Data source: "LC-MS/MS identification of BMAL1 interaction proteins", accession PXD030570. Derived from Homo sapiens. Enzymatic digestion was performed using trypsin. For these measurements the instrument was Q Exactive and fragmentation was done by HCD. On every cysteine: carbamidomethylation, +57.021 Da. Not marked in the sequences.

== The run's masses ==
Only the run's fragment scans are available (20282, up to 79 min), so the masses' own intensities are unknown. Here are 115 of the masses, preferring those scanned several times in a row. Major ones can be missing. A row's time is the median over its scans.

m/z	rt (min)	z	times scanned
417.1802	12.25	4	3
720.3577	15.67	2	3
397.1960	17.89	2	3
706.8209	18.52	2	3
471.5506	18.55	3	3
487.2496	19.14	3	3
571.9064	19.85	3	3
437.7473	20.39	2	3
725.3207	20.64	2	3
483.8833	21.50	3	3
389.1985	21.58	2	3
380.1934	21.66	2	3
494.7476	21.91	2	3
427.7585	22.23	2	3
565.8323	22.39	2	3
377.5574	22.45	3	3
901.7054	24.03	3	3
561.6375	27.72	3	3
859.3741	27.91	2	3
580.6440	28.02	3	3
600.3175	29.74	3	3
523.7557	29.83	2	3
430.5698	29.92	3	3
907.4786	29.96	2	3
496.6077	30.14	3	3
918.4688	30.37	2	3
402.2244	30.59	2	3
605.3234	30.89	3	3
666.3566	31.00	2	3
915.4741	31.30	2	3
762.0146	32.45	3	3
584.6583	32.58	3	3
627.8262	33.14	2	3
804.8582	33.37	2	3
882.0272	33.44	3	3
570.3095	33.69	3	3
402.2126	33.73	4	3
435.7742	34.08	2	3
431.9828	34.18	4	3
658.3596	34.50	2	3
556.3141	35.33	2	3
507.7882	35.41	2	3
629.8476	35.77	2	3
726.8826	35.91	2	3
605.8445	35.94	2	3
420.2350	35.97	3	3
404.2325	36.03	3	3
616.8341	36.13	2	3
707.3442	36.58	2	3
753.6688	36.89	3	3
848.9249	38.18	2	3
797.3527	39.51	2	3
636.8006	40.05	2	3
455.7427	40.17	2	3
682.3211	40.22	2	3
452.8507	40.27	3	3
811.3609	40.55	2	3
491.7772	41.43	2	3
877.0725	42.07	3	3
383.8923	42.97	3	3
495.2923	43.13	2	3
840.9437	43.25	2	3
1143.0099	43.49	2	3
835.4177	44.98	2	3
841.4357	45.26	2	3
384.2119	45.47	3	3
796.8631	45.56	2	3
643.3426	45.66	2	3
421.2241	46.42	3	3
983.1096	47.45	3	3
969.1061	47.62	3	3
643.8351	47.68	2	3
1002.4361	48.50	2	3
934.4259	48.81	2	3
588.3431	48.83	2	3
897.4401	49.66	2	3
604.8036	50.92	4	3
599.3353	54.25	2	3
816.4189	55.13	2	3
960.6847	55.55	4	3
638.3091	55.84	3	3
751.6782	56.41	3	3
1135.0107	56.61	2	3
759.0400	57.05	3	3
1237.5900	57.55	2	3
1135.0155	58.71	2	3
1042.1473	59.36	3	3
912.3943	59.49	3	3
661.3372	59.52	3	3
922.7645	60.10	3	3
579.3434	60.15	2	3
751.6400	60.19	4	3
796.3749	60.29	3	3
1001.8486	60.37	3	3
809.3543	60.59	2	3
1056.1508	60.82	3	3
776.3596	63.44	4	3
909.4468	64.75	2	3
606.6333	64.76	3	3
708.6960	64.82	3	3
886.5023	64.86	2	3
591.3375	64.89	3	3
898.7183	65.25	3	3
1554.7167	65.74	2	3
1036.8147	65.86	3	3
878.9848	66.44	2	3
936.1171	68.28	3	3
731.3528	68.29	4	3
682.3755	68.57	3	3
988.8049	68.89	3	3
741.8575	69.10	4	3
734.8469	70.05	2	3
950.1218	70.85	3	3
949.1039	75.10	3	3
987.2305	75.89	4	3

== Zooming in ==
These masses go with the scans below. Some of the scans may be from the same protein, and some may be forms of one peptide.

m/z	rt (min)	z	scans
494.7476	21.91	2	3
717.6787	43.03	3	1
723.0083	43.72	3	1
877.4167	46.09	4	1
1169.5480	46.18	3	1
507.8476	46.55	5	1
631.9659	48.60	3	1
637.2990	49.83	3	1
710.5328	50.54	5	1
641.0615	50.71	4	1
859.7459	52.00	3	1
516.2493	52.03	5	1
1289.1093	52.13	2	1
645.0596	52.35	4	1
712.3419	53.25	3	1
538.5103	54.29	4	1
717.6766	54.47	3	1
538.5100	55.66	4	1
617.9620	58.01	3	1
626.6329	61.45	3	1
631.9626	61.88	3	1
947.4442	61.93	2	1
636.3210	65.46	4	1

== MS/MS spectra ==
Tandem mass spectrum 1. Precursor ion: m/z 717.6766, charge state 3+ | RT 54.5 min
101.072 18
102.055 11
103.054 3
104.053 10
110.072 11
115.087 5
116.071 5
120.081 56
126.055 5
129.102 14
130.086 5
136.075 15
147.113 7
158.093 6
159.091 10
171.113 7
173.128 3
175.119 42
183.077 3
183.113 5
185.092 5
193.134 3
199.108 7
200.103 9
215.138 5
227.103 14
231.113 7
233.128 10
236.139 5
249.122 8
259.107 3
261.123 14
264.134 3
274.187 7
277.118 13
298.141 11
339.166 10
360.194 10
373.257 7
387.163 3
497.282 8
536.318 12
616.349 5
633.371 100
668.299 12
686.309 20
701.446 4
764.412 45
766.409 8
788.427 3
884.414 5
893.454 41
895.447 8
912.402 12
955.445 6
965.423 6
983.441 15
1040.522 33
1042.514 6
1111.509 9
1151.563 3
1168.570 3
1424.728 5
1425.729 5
Fragment annotation: 175.119 is y1, 274.187 is y2, 373.257 is y3, 536.318 is y4, 633.371 is y5, 764.412 is y6, 893.454 is y7, 1040.522 is y8, 1168.570 is y9, 686.309 is b5, 912.402 is b7, 983.441 is b8, 1111.509 is b9, 158.093 is y1-NH3, 616.349 is y5-NH3, 1151.563 is y9-NH3, 668.299 is b5-H2O, 965.423 is b8-H2O, 102.055 is a1, 884.414 is a7, 955.445 is a8, 199.108 is int PE-CO, 200.103 is int AQ, 227.103 is int PE, 233.128 is int PY-CO, 249.122 is int FE-CO, 259.107 is int FE-H2O, 261.123 is int PY, 277.118 is int FE, 298.141 is int PEA, 360.194 is int PYV, 387.163 is int DRD, 101.072 is imm(Q), 104.053 is imm(M), 120.081 is imm(F), 136.075 is imm(Y)
Best hit: EK[+42.0106]DRDPEAQFEMPYVVR - 65%; alternatively [+42.0106]-EKDRDPEAQFEMPYVVR - 20%
Same sequence; the site is what is uncertain.
Protein: Protein arginine N-methyltransferase 5 (PRMT5, O14744)

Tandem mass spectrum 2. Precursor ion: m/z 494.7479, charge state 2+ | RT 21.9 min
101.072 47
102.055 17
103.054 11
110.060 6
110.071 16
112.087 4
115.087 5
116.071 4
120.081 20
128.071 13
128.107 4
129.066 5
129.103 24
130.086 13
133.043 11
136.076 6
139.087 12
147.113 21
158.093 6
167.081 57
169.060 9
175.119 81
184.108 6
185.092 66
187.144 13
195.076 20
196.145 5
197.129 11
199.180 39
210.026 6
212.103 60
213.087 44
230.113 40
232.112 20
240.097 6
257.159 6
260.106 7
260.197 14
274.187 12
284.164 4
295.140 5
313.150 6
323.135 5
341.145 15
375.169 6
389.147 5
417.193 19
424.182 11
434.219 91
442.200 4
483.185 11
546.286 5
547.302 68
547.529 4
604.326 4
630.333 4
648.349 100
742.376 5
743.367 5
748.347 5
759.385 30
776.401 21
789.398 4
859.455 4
Fragment annotation: 175.119 is y1, 274.187 is y2, 434.219 is y3, 547.302 is y4, 648.349 is y5, 776.401 is y6, 213.087 is b2, 341.145 is b3, 158.093 is y1-NH3, 257.159 is y2-NH3, 417.193 is y3-NH3, 630.333 is y5-H2O, 759.385 is y6-NH3, 195.076 is b2-H2O, 323.135 is b3-H2O, 424.182 is b4-H2O, 128.071 is a1, 185.092 is a2, 313.150 is a3, 212.103 is int QT-H2O, 230.113 is int QT, 232.112 is int CV-CO, 260.106 is int CV, 375.169 is int TIC, 101.072 is imm(Q), 102.055 is imm(E), 112.087 is imm(R-NH3), 133.043 is imm(C(cam))
Best hit: [+26.0157]-EGQTICVR - 70%
Protein: Protein arginine N-methyltransferase 5 (PRMT5, O14744), if the peptide is right

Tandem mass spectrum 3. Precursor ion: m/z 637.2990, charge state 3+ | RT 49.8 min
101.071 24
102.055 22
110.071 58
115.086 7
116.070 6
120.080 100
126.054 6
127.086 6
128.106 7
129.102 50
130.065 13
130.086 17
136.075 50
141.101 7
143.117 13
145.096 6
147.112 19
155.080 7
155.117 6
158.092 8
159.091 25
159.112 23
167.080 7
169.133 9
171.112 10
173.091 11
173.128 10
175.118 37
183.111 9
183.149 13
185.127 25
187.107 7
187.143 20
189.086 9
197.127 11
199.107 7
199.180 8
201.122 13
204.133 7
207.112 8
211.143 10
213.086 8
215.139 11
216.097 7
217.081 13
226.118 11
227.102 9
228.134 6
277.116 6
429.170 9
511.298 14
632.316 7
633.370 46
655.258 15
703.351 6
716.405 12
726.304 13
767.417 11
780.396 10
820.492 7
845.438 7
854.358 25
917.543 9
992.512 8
Fragment annotation: 175.118 is y1, 633.370 is y5, 780.396 is y6, 429.170 is b3, 655.258 is b5, 726.304 is b6, 854.358 is b7, 158.092 is y1-NH3, 716.405 is y6-CH4SO, 992.512 is y8-CH4SO, 101.071 is imm(Q), 102.055 is imm(E), 120.080 is imm(F), 136.075 is imm(Y)
Best hit: [+42.0106]-DRDPEAQFEM[+15.9949]PYVVR - 75%
Protein: Protein arginine N-methyltransferase 5 (PRMT5, O14744), if the peptide is right

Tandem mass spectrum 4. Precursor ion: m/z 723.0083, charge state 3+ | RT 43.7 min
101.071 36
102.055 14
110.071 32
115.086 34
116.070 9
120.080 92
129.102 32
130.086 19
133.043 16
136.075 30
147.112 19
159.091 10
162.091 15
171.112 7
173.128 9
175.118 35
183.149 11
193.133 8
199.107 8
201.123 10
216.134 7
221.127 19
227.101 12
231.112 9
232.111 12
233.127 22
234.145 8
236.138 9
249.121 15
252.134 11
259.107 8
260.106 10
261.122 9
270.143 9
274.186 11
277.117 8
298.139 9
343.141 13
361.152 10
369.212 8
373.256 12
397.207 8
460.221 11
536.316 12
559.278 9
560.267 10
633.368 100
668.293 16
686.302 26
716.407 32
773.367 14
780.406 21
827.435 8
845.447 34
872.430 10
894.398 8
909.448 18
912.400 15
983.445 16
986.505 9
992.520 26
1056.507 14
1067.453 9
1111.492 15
Fragment annotation: 175.118 is y1, 274.186 is y2, 373.256 is y3, 536.316 is y4, 633.368 is y5, 780.406 is y6, 909.448 is y7, 1056.507 is y8, 686.302 is b5, 912.400 is b7, 983.445 is b8, 1111.492 is b9, 716.407 is y6-CH4SO, 845.447 is y7-CH4SO, 992.520 is y8-CH4SO, 668.293 is b5-H2O, 894.398 is b7-H2O, 102.055 is a1, 199.107 is int PE-CO, 227.101 is int PE, 233.127 is int PY-CO, 249.121 is int FE-CO, 259.107 is int FE-H2O, 261.122 is int PY, 277.117 is int FE, 298.139 is int PEA, 101.071 is imm(Q), 120.080 is imm(F), 136.075 is imm(Y)
Best hit: EK[+42.0106]DRDPEAQFEM[+15.9949]PYVVR - 55%; alternatively [+42.0106]-EKDRDPEAQFEM[+15.9949]PYVVR - 35%
Same sequence; the site is what is uncertain.
Protein: Protein arginine N-methyltransferase 5 (PRMT5, O14744)

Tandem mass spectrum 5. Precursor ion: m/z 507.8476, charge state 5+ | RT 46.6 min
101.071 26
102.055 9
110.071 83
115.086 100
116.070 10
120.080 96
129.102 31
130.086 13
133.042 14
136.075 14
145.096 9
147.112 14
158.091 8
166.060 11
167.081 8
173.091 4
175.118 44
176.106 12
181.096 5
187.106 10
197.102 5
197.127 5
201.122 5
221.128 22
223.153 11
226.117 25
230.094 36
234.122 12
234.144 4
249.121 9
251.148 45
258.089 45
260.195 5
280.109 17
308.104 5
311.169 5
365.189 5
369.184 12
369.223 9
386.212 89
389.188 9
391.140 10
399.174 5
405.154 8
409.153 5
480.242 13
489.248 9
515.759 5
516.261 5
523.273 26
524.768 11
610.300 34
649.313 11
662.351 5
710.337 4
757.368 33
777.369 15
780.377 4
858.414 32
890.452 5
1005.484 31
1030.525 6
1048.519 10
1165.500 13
Fragment annotation: 175.118 is y1, 386.212 is y3, 523.273 is y4, 610.300 is y5, 757.368 is y6, 858.414 is y7, 1005.484 is y8, 1165.500 is y9, 251.148 is b2, 365.189 is b3, 649.313 is b5, 777.369 is b6, 389.188 is b6^2+, 890.452 is b7, 489.248 is b8^2+, 1048.519 is b9, 524.768 is b9^2+, 158.091 is y1-NH3, 369.184 is y3-NH3, 480.242 is b8-H2O^2+, 1030.525 is b9-H2O, 515.759 is b9-H2O^2+, 516.261 is b9-NH3^2+, 223.153 is a2, 201.122 is int LS, 221.128 is int FT-CO, 226.117 is int PQ, 230.094 is int PC-CO, 249.121 is int FT, 258.089 is int PC, 280.109 is int CF-CO, 308.104 is int CF, 391.140 is int CFT-H2O, 399.174 is int HNF, 405.154 is int PCF, 409.153 is int CFT, 101.071 is imm(Q), 110.071 is imm(H), 120.080 is imm(F), 133.042 is imm(C(cam))
Best hit: LHNFHQLSAPQPCFTFSHPNR - 99%
Protein: Protein arginine N-methyltransferase 5 (PRMT5, O14744)

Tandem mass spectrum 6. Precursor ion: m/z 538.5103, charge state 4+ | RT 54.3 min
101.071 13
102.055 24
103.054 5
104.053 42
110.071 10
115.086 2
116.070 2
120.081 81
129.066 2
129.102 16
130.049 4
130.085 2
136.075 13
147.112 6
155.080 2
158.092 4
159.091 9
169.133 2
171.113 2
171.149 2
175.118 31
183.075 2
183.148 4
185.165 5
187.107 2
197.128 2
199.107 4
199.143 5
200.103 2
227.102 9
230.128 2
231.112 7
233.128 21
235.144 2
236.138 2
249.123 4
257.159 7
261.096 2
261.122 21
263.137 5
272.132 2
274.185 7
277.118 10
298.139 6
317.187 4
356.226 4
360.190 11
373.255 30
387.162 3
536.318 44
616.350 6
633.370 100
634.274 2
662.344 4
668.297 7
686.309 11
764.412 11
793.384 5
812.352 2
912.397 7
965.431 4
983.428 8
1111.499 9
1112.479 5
Fragment annotation: 175.118 is y1, 274.185 is y2, 373.255 is y3, 536.318 is y4, 633.370 is y5, 317.187 is y5^2+, 764.412 is y6, 686.309 is b5, 912.397 is b7, 1111.499 is b9, 158.092 is y1-NH3, 257.159 is y2-NH3, 356.226 is y3-NH3, 616.350 is y5-NH3, 668.297 is b5-H2O, 965.431 is b8-H2O, 171.149 is int VV-CO, 199.107 is int PE-CO, 199.143 is int VV, 200.103 is int AQ, 227.102 is int PE, 233.128 is int PY-CO, 235.144 is int YV-CO, 249.123 is int FE-CO, 261.122 is int PY, 263.137 is int YV, 272.132 is int DR, 277.118 is int FE, 298.139 is int PEA, 360.190 is int PYV, 387.162 is int DRD, 101.071 is imm(Q), 102.055 is imm(E), 104.053 is imm(M), 120.081 is imm(F), 136.075 is imm(Y)
Best hit: [+42.0106]-EKDRDPEAQFEMPYVVR - 75%; alternatively EK[+42.0106]DRDPEAQFEMPYVVR - 10%
Same sequence; the site is what is uncertain.
Protein: Protein arginine N-methyltransferase 5 (PRMT5, O14744)

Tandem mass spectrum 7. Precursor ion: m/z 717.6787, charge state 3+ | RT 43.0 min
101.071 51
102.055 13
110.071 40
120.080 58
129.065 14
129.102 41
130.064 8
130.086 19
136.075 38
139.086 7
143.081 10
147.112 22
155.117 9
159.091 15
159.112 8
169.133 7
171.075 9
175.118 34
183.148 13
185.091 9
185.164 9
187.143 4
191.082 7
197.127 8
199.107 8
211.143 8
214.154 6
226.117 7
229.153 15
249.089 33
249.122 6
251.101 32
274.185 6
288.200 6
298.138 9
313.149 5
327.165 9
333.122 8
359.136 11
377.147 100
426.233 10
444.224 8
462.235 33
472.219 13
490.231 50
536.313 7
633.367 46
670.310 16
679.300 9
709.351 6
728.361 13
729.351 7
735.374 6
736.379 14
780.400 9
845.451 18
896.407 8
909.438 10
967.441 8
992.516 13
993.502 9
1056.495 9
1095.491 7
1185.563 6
Fragment annotation: 175.118 is y1, 274.185 is y2, 536.313 is y4, 633.367 is y5, 780.400 is y6, 909.438 is y7, 1056.495 is y8, 670.310 is b5, 896.407 is b7, 967.441 is b8, 1095.491 is b9, 992.516 is y8-CH4SO, 298.138 is int PEA, 101.071 is imm(Q), 102.055 is imm(E), 120.080 is imm(F), 136.075 is imm(Y)
Best hit: [+26.0157]-EKDRDPEAQFEM[+15.9949]PYVVR - 40%
Protein: Protein arginine N-methyltransferase 5 (PRMT5, O14744), if the peptide is right

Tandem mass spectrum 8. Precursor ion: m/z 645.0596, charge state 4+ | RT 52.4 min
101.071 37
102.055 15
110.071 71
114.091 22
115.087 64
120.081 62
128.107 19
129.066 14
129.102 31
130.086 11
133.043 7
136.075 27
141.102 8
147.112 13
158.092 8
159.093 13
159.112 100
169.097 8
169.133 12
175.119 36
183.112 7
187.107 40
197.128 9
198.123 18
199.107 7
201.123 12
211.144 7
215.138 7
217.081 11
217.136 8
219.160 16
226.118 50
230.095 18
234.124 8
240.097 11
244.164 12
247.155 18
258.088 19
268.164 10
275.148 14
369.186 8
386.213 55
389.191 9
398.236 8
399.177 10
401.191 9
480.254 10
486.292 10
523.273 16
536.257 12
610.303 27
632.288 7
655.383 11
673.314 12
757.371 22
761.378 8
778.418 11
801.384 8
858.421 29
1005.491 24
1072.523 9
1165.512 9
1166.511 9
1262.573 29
Fragment annotation: 175.119 is y1, 386.213 is y3, 523.273 is y4, 610.303 is y5, 757.371 is y6, 858.421 is y7, 1005.491 is y8, 1165.512 is y9, 1262.573 is y10, 158.092 is y1-NH3, 369.186 is y3-NH3, 275.148 is b2-H2O, 389.191 is b3-H2O, 536.257 is b4-H2O, 673.314 is b5-H2O, 801.384 is b6-H2O, 401.191 is b6-H2O^2+, 1072.523 is b9-H2O, 128.107 is a1, 399.177 is int HNF, 101.071 is imm(Q), 110.071 is imm(H), 120.081 is imm(F), 133.043 is imm(C(cam)), 1166.511 is y9 isotope
Best hit: [+42.0106]-LHNFHQLSAPQPCFTFSHPNR - 25%
Protein: Protein arginine N-methyltransferase 5 (PRMT5, O14744), if the peptide is right

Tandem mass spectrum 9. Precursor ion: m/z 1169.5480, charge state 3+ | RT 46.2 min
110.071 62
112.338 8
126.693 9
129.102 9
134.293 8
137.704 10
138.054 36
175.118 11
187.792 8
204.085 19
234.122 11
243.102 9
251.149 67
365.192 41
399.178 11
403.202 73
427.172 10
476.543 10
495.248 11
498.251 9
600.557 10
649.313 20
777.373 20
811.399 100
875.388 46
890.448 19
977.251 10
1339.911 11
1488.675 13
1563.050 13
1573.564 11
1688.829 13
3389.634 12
Against scan 5, this peptide measures about 971.42 Da heavier. Recurring here: that scan's b2, b3, b5, b6, b7 and y1.
Fragment annotation: 175.118 is y1, 403.202 is y3, 875.388 is y7, 251.149 is b2, 365.192 is b3, 649.313 is b5, 777.373 is b6, 890.448 is b7, 811.399 is y7-CH4SO, 110.071 is imm(H)
Best hit: LHNFHQLSAPQPCFTFSHPNRDPM[+15.9949]IDNNR - 90%
Protein: Protein arginine N-methyltransferase 5 (PRMT5, O14744)

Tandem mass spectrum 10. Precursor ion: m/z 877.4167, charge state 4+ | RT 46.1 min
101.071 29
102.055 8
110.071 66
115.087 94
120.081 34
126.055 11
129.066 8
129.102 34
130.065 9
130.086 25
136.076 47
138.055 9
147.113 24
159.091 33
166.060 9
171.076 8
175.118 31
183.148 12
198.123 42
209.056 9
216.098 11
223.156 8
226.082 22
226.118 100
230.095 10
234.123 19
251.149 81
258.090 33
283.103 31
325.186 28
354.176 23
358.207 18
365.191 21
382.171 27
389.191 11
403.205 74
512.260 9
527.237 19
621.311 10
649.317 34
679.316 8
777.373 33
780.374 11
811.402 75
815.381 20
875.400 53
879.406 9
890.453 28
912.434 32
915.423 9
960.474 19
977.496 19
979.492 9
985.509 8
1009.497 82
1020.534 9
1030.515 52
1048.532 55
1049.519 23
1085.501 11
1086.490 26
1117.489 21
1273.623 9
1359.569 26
Same neutral mass as scan 9, in a different charge state and at about the same time. Shared peaks include that scan's b2, b3, b5, b6, b7, y1, y3 and y7.
Fragment annotation: 175.118 is y1, 403.205 is y3, 875.400 is y7, 679.316 is y11^2+, 915.423 is y15^2+, 1117.489 is y18^2+, 251.149 is b2, 365.191 is b3, 512.260 is b4, 649.317 is b5, 777.373 is b6, 389.191 is b6^2+, 890.453 is b7, 977.496 is b8, 1048.532 is b9, 1273.623 is b11, 811.402 is y7-CH4SO, 960.474 is b8-NH3, 1030.515 is b9-H2O, 223.156 is a2, 1020.534 is a9, 527.237 is int NFHQ, 101.071 is imm(Q), 110.071 is imm(H), 120.081 is imm(F)
Best hit: LHNFHQLSAPQPCFTFSHPNRDPM[+15.9949]IDNNR - 90%
Protein: Protein arginine N-methyltransferase 5 (PRMT5, O14744)

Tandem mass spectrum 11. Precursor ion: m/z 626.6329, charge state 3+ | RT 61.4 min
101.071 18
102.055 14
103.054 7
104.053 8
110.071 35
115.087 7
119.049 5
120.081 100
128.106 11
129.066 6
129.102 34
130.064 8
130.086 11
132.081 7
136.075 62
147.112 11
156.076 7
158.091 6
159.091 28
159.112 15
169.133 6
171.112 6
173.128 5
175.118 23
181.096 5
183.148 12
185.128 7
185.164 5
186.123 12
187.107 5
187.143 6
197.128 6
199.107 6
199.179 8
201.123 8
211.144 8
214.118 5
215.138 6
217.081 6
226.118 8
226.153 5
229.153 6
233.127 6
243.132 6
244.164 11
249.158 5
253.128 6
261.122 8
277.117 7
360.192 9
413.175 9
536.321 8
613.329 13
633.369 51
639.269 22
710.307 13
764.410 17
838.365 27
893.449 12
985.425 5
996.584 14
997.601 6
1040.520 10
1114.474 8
Fragment annotation: 175.118 is y1, 536.321 is y4, 633.369 is y5, 764.410 is y6, 893.449 is y7, 1040.520 is y8, 413.175 is b3, 639.269 is b5, 710.307 is b6, 838.365 is b7, 985.425 is b8, 1114.474 is b9, 158.091 is y1-NH3, 233.127 is int PY-CO, 261.122 is int PY, 277.117 is int FE, 360.192 is int PYV, 101.071 is imm(Q), 102.055 is imm(E), 104.053 is imm(M), 120.081 is imm(F), 136.075 is imm(Y)
Best hit: [+26.0157]-DRDPEAQFEMPYVVR - 60%
Protein: Protein arginine N-methyltransferase 5 (PRMT5, O14744), if the peptide is right

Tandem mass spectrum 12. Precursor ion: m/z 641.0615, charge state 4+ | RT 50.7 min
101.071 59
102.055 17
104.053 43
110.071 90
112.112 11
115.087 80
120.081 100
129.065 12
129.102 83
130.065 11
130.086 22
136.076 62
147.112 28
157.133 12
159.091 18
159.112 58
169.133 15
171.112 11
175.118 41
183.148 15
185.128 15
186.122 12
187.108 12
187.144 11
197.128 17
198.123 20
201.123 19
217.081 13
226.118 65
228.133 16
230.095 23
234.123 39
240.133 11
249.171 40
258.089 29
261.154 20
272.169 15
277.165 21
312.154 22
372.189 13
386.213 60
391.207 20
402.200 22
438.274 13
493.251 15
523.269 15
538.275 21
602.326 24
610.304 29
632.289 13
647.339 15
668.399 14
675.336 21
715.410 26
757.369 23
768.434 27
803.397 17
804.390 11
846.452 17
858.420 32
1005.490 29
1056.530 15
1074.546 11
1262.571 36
Compared with scan 5, the neutral mass is about 26.02 Da heavier. Shared peaks include scan 5's y1, y3, y4, y5, y6, y7 and y8. Moved by the same mass, divided by the ion's charge: that scan's b2 to 277.165, b3 to 391.207, b5 to 675.336, b6 to 803.397, b6^2+ to 402.200.
Fragment annotation: 175.118 is y1, 386.213 is y3, 523.269 is y4, 610.304 is y5, 757.369 is y6, 858.420 is y7, 1005.490 is y8, 1262.571 is y10, 277.165 is b2, 391.207 is b3, 538.275 is b4, 675.336 is b5, 803.397 is b6, 402.200 is b6^2+, 1074.546 is b9, 493.251 is b8-H2O^2+, 1056.530 is b9-H2O, 112.112 is a1, 249.171 is a2, 647.339 is a5, 101.071 is imm(Q), 110.071 is imm(H), 120.081 is imm(F)
Best hit: [+26.0157]-LHNFHQLSAPQPCFTFSHPNR - 90%
Protein: Protein arginine N-methyltransferase 5 (PRMT5, O14744)

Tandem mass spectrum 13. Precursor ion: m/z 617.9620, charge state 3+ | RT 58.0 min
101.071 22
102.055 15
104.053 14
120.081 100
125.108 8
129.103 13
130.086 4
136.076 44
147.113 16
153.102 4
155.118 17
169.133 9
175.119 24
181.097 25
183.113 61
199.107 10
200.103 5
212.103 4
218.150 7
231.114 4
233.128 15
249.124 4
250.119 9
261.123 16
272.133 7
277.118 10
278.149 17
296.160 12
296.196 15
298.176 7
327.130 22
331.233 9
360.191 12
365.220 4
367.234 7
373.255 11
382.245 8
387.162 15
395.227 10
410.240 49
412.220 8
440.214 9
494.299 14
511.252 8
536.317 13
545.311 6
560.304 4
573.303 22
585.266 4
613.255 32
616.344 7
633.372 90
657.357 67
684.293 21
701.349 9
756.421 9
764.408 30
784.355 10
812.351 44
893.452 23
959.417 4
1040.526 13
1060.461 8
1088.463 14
Fragment annotation: 175.119 is y1, 373.255 is y3, 536.317 is y4, 633.372 is y5, 764.408 is y6, 893.452 is y7, 1040.526 is y8, 272.133 is b2, 387.162 is b3, 613.255 is b5, 684.293 is b6, 812.351 is b7, 959.417 is b8, 1088.463 is b9, 616.344 is y5-NH3, 784.355 is a7, 1060.461 is a9, 200.103 is int AQ, 233.128 is int PY-CO, 249.124 is int FE-CO, 261.123 is int PY, 277.118 is int FE, 360.191 is int PYV, 101.071 is imm(Q), 102.055 is imm(E), 104.053 is imm(M), 120.081 is imm(F), 136.076 is imm(Y)
Best hit: DRDPEAQFEMPYVVR - 99%
Protein: Protein arginine N-methyltransferase 5 (PRMT5, O14744)

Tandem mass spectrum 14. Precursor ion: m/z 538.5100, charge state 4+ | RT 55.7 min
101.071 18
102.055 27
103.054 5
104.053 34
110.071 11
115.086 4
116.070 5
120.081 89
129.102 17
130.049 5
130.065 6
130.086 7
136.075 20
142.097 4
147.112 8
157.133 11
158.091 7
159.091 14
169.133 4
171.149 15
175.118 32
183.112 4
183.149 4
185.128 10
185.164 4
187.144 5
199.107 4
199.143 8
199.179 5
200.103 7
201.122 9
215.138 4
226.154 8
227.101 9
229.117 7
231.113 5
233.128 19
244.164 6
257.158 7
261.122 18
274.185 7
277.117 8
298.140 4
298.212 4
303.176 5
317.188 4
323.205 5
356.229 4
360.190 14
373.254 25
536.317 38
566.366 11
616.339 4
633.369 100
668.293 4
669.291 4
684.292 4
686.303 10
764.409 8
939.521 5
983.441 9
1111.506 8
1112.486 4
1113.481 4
Relative to scan 13, the neutral mass is about 299.15 Da heavier. The peaks in common include that scan's y1, y3, y4, y5 and y6. Shifted by that mass: scan 13's b3 to 686.303 (b5 here), b6 to 983.441 (b8 here), b7 to 1111.506 (b9 here).
Fragment annotation: 175.118 is y1, 274.185 is y2, 373.254 is y3, 536.317 is y4, 633.369 is y5, 317.188 is y5^2+, 764.409 is y6, 686.303 is b5, 983.441 is b8, 1111.506 is b9, 158.091 is y1-NH3, 257.158 is y2-NH3, 356.229 is y3-NH3, 616.339 is y5-NH3, 668.293 is b5-H2O, 171.149 is int VV-CO, 199.107 is int PE-CO, 199.143 is int VV, 200.103 is int AQ, 227.101 is int PE, 233.128 is int PY-CO, 261.122 is int PY, 277.117 is int FE, 298.140 is int PEA, 360.190 is int PYV, 101.071 is imm(Q), 102.055 is imm(E), 104.053 is imm(M), 120.081 is imm(F), 136.075 is imm(Y)
Best hit: [+42.0106]-EKDRDPEAQFEMPYVVR - 85%; alternatively EK[+42.0106]DRDPEAQFEMPYVVR - 5%
Same sequence; the site is what is uncertain.
Protein: Protein arginine N-methyltransferase 5 (PRMT5, O14744)

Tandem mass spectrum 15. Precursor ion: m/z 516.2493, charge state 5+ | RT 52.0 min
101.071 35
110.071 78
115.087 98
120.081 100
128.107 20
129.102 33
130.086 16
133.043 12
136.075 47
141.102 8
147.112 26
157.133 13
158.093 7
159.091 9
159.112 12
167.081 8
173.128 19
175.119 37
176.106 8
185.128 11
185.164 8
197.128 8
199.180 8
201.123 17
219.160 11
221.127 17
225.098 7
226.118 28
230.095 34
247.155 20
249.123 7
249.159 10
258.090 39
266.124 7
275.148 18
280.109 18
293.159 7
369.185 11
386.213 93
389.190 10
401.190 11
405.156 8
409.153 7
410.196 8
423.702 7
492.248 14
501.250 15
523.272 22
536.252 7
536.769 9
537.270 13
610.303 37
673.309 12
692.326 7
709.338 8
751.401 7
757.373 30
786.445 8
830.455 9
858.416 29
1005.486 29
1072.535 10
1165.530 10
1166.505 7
Compared with scan 5, this peptide measures about 42.01 Da heavier. Shared peaks include scan 5's y1, y3, y4, y5, y6, y7 and y8. Shifted by that mass, divided by the ion's charge: scan 5's b2 to 293.159, b6^2+ to 410.196.
Fragment annotation: 175.119 is y1, 386.213 is y3, 523.272 is y4, 610.303 is y5, 757.373 is y6, 858.416 is y7, 1005.486 is y8, 293.159 is b2, 410.196 is b6^2+, 158.093 is y1-NH3, 369.185 is y3-NH3, 275.148 is b2-H2O, 389.190 is b3-H2O, 401.190 is b6-H2O^2+, 501.250 is b8-H2O^2+, 1072.535 is b9-H2O, 536.769 is b9-H2O^2+, 128.107 is a1, 173.128 is int LS-CO, 201.123 is int LS, 221.127 is int FT-CO, 225.098 is int SH, 226.118 is int PQ, 230.095 is int PC-CO, 249.123 is int FT, 258.090 is int PC, 266.124 is int HQ, 405.156 is int PCF, 409.153 is int CFT, 101.071 is imm(Q), 110.071 is imm(H), 120.081 is imm(F), 133.043 is imm(C(cam))
Best hit: [+42.0106]-LHNFHQLSAPQPCFTFSHPNR - 85%
Protein: Protein arginine N-methyltransferase 5 (PRMT5, O14744)

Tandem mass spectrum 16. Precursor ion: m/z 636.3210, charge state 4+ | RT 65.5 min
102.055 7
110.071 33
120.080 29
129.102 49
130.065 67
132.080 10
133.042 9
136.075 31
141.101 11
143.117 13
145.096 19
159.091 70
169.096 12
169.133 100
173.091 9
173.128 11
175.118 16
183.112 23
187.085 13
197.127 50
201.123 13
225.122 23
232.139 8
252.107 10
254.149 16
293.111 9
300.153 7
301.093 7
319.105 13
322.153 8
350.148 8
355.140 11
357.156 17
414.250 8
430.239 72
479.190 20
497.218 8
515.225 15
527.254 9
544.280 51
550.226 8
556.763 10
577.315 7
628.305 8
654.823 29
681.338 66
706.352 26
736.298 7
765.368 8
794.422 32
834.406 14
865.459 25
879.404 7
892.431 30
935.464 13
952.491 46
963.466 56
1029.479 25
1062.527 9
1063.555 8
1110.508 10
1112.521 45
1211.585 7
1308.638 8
Fragment annotation: 175.118 is y1, 232.139 is y2, 430.239 is y4, 544.280 is y5, 681.338 is y6, 794.422 is y7, 865.459 is y8, 952.491 is y9, 1112.521 is y10, 556.763 is y10^2+, 1211.585 is y11, 1308.638 is y12, 654.823 is y12^2+, 414.250 is b3, 577.315 is b4, 706.352 is b5, 892.431 is b6, 963.466 is b7, 1062.527 is b8, 527.254 is y5-NH3, 935.464 is y9-NH3, 141.101 is int AP-CO, 145.096 is int TA-CO, 169.096 is int AP, 169.133 is int PV-CO, 173.091 is int TA, 173.128 is int VT-CO, 183.112 is int VT-H2O, 197.127 is int PV, 201.123 is int VT, 252.107 is int HN, 293.111 is int YE, 301.093 is int CSA-H2O, 319.105 is int CSA, 322.153 is int WY-CO, 350.148 is int WY, 357.156 is int PVC, 479.190 is int WYE, 515.225 is int PVCSA, 550.226 is int YEWA, 628.305 is int PVCSAI, 102.055 is imm(E), 110.071 is imm(H), 133.042 is imm(C(cam)), 136.075 is imm(Y), 159.091 is imm(W)
Best hit: KVWYEWAVTAPVCSAIHNPTGR - 99%
Protein: Protein arginine N-methyltransferase 5 (PRMT5, O14744)

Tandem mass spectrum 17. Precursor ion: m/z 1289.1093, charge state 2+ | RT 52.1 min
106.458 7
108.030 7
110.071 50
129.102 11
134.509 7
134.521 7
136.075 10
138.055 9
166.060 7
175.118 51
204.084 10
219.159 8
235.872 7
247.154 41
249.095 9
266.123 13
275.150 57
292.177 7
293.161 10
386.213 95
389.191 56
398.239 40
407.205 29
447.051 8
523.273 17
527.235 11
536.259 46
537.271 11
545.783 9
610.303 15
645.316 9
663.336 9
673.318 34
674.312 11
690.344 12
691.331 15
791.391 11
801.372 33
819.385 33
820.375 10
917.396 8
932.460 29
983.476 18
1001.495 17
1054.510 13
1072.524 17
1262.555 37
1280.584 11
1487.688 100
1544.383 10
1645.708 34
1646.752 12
Same neutral mass as scan 15, in a different charge state and at about the same time. Shared peaks include scan 15's b2, y1, y3, y4 and y5.
Fragment annotation: 175.118 is y1, 386.213 is y3, 523.273 is y4, 610.303 is y5, 1262.555 is y10, 1487.688 is y12, 293.161 is b2, 407.205 is b3, 691.331 is b5, 819.385 is b6, 932.460 is b7, 275.150 is b2-H2O, 389.191 is b3-H2O, 536.259 is b4-H2O, 673.318 is b5-H2O, 674.312 is b5-NH3, 801.372 is b6-H2O, 1001.495 is b8-H2O, 1072.524 is b9-H2O, 663.336 is a5, 791.391 is a6, 1280.584 is precursor-NH3^2+, 266.123 is int HQ, 527.235 is int NFHQ, 110.071 is imm(H)
Best hit: [+42.0106]-LHNFHQLSAPQPCFTFSHPNR - 90%
Protein: Protein arginine N-methyltransferase 5 (PRMT5, O14744)

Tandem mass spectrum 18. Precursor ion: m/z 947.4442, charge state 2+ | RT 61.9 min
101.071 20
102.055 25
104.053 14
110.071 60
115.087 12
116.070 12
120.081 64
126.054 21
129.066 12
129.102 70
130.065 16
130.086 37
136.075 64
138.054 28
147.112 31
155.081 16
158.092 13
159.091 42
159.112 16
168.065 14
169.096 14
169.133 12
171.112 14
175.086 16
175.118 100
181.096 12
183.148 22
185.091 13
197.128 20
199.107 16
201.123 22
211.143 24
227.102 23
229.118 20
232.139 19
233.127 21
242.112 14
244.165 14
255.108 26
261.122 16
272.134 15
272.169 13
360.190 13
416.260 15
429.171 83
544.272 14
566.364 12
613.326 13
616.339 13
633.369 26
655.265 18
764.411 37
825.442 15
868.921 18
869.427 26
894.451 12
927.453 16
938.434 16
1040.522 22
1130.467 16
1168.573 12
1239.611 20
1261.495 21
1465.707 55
Relative to scan 13, this peptide measures about 42.01 Da heavier. The peaks in common include that scan's y1, y5, y6 and y8. Shifted by that mass: scan 13's b3 to 429.171, b5 to 655.265, b9 to 1130.467.
Fragment annotation: 175.118 is y1, 633.369 is y5, 764.411 is y6, 1040.522 is y8, 1168.573 is y9, 1239.611 is y10, 1465.707 is y12, 868.921 is y14^2+, 429.171 is b3, 655.265 is b5, 1130.467 is b9, 158.092 is y1-NH3, 616.339 is y5-NH3, 938.434 is precursor-H2O^2+, 360.190 is int PYV, 101.071 is imm(Q), 102.055 is imm(E), 104.053 is imm(M), 120.081 is imm(F), 136.075 is imm(Y), 869.427 is y14^2+ isotope
Best hit: [+42.0106]-DRDPEAQFEMPYVVR - 60%
Protein: Protein arginine N-methyltransferase 5 (PRMT5, O14744), if the peptide is right

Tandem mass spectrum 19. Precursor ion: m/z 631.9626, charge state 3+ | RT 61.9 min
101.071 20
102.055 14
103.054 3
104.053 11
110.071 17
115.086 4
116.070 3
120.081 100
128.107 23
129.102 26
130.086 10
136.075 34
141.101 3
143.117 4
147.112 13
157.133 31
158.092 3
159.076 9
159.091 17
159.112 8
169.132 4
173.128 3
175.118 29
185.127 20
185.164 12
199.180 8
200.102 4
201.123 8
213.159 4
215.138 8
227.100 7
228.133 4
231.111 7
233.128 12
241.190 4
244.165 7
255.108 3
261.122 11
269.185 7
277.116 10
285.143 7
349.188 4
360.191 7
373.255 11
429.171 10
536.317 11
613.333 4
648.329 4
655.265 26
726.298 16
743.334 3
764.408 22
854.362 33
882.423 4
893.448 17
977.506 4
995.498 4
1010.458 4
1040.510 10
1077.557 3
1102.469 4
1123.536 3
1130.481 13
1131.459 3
Compared with scan 13, the neutral mass is about 42.00 Da heavier. Shared peaks include that scan's y1, y3, y4, y6, y7 and y8. Shifted by that mass: that scan's b3 to 429.171, b5 to 655.265, b6 to 726.298, b7 to 854.362, b9 to 1130.481.
Fragment annotation: 175.118 is y1, 373.255 is y3, 536.317 is y4, 764.408 is y6, 893.448 is y7, 1040.510 is y8, 429.171 is b3, 655.265 is b5, 726.298 is b6, 854.362 is b7, 1130.481 is b9, 158.092 is y1-NH3, 1102.469 is a9, 200.102 is int AQ, 227.100 is int PE, 233.128 is int PY-CO, 261.122 is int PY, 277.116 is int FE, 360.191 is int PYV, 101.071 is imm(Q), 102.055 is imm(E), 104.053 is imm(M), 120.081 is imm(F), 136.075 is imm(Y)
Best hit: [+42.0106]-DRDPEAQFEMPYVVR - 70%
Protein: Protein arginine N-methyltransferase 5 (PRMT5, O14744), if the peptide is right

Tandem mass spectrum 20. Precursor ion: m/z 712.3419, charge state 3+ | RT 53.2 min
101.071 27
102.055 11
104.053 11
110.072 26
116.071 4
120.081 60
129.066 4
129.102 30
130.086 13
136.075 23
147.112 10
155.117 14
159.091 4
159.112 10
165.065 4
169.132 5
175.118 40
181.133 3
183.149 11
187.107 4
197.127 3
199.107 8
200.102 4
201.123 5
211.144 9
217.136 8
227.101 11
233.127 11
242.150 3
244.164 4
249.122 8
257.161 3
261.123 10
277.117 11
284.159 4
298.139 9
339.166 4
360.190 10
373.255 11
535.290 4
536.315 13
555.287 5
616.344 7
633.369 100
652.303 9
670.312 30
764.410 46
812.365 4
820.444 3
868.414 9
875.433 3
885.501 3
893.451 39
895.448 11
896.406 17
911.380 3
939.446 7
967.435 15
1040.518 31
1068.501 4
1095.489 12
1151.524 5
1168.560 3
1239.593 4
Fragment annotation: 175.118 is y1, 373.255 is y3, 536.315 is y4, 633.369 is y5, 764.410 is y6, 893.451 is y7, 1040.518 is y8, 284.159 is b2, 555.287 is b4, 670.312 is b5, 896.406 is b7, 967.435 is b8, 1095.489 is b9, 257.161 is y2-NH3, 616.344 is y5-NH3, 875.433 is y7-H2O, 652.303 is b5-H2O, 868.414 is a7, 939.446 is a8, 199.107 is int PE-CO, 200.102 is int AQ, 227.101 is int PE, 233.127 is int PY-CO, 249.122 is int FE-CO, 261.123 is int PY, 277.117 is int FE, 298.139 is int PEA, 360.190 is int PYV, 101.071 is imm(Q), 102.055 is imm(E), 104.053 is imm(M), 120.081 is imm(F), 136.075 is imm(Y)
Best hit: [+26.0157]-EKDRDPEAQFEMPYVVR - 40%
Protein: Protein arginine N-methyltransferase 5 (PRMT5, O14744), if the peptide is right

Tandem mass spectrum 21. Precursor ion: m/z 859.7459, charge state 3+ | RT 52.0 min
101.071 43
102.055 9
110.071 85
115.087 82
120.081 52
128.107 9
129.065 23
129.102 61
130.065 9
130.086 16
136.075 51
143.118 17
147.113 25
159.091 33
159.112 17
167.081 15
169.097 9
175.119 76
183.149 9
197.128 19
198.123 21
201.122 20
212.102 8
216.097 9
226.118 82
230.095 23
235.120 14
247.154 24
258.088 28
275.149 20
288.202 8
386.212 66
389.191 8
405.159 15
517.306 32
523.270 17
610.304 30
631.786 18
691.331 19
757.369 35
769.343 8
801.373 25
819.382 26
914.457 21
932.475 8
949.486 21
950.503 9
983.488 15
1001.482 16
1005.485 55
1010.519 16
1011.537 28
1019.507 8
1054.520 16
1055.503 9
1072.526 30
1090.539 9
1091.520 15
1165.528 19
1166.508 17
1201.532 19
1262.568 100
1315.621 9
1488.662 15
The same neutral mass as scan 15, at another charge and at about the same time. Recurring here: that scan's y1, y3, y4, y5, y6 and y8.
Fragment annotation: 175.119 is y1, 386.212 is y3, 523.270 is y4, 610.304 is y5, 757.369 is y6, 1005.485 is y8, 1165.528 is y9, 1262.568 is y10, 631.786 is y10^2+, 691.331 is b5, 819.382 is b6, 932.475 is b7, 1019.507 is b8, 1090.539 is b9, 275.149 is b2-H2O, 389.191 is b3-H2O, 801.373 is b6-H2O, 914.457 is b7-H2O, 1001.482 is b8-H2O, 1072.526 is b9-H2O, 128.107 is a1, 169.097 is int AP, 198.123 is int PQ-CO, 201.122 is int LS, 212.102 is int PN, 226.118 is int PQ, 230.095 is int PC-CO, 258.088 is int PC, 405.159 is int PCF, 101.071 is imm(Q), 110.071 is imm(H), 120.081 is imm(F)
Best hit: [+42.0106]-LHNFHQLSAPQPCFTFSHPNR - 85%
Protein: Protein arginine N-methyltransferase 5 (PRMT5, O14744)

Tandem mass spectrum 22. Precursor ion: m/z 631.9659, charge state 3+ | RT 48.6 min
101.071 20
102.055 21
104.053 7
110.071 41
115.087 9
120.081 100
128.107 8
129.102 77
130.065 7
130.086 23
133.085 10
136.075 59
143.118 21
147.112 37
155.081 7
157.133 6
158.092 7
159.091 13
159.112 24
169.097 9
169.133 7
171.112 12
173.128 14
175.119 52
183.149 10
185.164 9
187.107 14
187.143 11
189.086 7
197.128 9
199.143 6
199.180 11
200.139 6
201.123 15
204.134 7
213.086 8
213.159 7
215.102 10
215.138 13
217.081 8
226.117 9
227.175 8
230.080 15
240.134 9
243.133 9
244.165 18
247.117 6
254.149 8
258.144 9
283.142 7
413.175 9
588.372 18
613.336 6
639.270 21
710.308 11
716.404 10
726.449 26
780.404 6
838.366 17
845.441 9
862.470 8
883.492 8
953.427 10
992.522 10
Fragment annotation: 175.119 is y1, 780.404 is y6, 413.175 is b3, 639.270 is b5, 710.308 is b6, 838.366 is b7, 158.092 is y1-NH3, 716.404 is y6-CH4SO, 992.522 is y8-CH4SO, 101.071 is imm(Q), 102.055 is imm(E), 104.053 is imm(M), 120.081 is imm(F), 136.075 is imm(Y)
Best hit: [+26.0157]-DRDPEAQFEM[+15.9949]PYVVR - 30%
Protein: Protein arginine N-methyltransferase 5 (PRMT5, O14744), if the peptide is right

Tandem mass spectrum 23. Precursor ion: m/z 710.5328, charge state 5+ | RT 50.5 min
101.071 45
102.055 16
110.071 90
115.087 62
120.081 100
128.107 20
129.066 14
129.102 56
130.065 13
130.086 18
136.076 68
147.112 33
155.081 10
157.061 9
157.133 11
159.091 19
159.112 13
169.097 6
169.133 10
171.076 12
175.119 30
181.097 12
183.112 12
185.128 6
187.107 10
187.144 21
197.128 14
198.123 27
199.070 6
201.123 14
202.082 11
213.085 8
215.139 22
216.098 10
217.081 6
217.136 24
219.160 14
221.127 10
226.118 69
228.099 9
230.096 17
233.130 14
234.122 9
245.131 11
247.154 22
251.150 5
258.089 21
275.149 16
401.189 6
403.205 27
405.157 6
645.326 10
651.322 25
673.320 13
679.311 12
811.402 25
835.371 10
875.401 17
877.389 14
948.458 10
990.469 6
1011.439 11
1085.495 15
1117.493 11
Fragment annotation: no assignments
Best hit: none found

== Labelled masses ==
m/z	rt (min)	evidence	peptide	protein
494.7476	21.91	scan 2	[+26.0157]-EGQTICVR (uncertain)	PRMT5, if the peptide is right
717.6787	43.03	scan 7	[+26.0157]-EKDRDPEAQFEM[+15.9949]PYVVR (only a guess)	PRMT5, if the peptide is right
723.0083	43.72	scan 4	EK[+42.0106]DRDPEAQFEM[+15.9949]PYVVR (site uncertain)	PRMT5
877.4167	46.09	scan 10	LHNFHQLSAPQPCFTFSHPNRDPM[+15.9949]IDNNR	PRMT5
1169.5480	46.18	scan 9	LHNFHQLSAPQPCFTFSHPNRDPM[+15.9949]IDNNR	PRMT5
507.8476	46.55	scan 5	LHNFHQLSAPQPCFTFSHPNR	PRMT5
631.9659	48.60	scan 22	[+26.0157]-DRDPEAQFEM[+15.9949]PYVVR (only a guess)	PRMT5, if the peptide is right
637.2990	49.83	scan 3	[+42.0106]-DRDPEAQFEM[+15.9949]PYVVR (uncertain)	PRMT5, if the peptide is right
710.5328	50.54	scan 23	no label	-
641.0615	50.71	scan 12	[+26.0157]-LHNFHQLSAPQPCFTFSHPNR	PRMT5
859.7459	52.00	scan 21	[+42.0106]-LHNFHQLSAPQPCFTFSHPNR	PRMT5
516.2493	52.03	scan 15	[+42.0106]-LHNFHQLSAPQPCFTFSHPNR	PRMT5
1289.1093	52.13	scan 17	[+42.0106]-LHNFHQLSAPQPCFTFSHPNR	PRMT5
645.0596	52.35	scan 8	[+42.0106]-LHNFHQLSAPQPCFTFSHPNR (only a guess)	PRMT5, if the peptide is right
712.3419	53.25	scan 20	[+26.0157]-EKDRDPEAQFEMPYVVR (only a guess)	PRMT5, if the peptide is right
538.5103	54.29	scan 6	[+42.0106]-EKDRDPEAQFEMPYVVR (site uncertain)	PRMT5
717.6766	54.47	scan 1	EK[+42.0106]DRDPEAQFEMPYVVR (site uncertain)	PRMT5
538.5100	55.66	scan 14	[+42.0106]-EKDRDPEAQFEMPYVVR (site uncertain)	PRMT5
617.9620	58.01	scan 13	DRDPEAQFEMPYVVR	PRMT5
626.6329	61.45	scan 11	[+26.0157]-DRDPEAQFEMPYVVR (uncertain)	PRMT5, if the peptide is right
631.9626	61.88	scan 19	[+42.0106]-DRDPEAQFEMPYVVR (uncertain)	PRMT5, if the peptide is right
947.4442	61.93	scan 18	[+42.0106]-DRDPEAQFEMPYVVR (uncertain)	PRMT5, if the peptide is right
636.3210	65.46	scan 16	KVWYEWAVTAPVCSAIHNPTGR	PRMT5

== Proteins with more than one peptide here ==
- Scans 1, 4, 5, 6, 9, 10, 12, 13, 14, 15, 16, 17 and 21: 5 peptides of Protein arginine N-methyltransferase 5 (PRMT5, O14744). These scans cover residues 489-534 and 610-631 of its 637 residues. Scans 2, 3, 7, 8, 11, 18, 19, 20 and 22 may belong here too.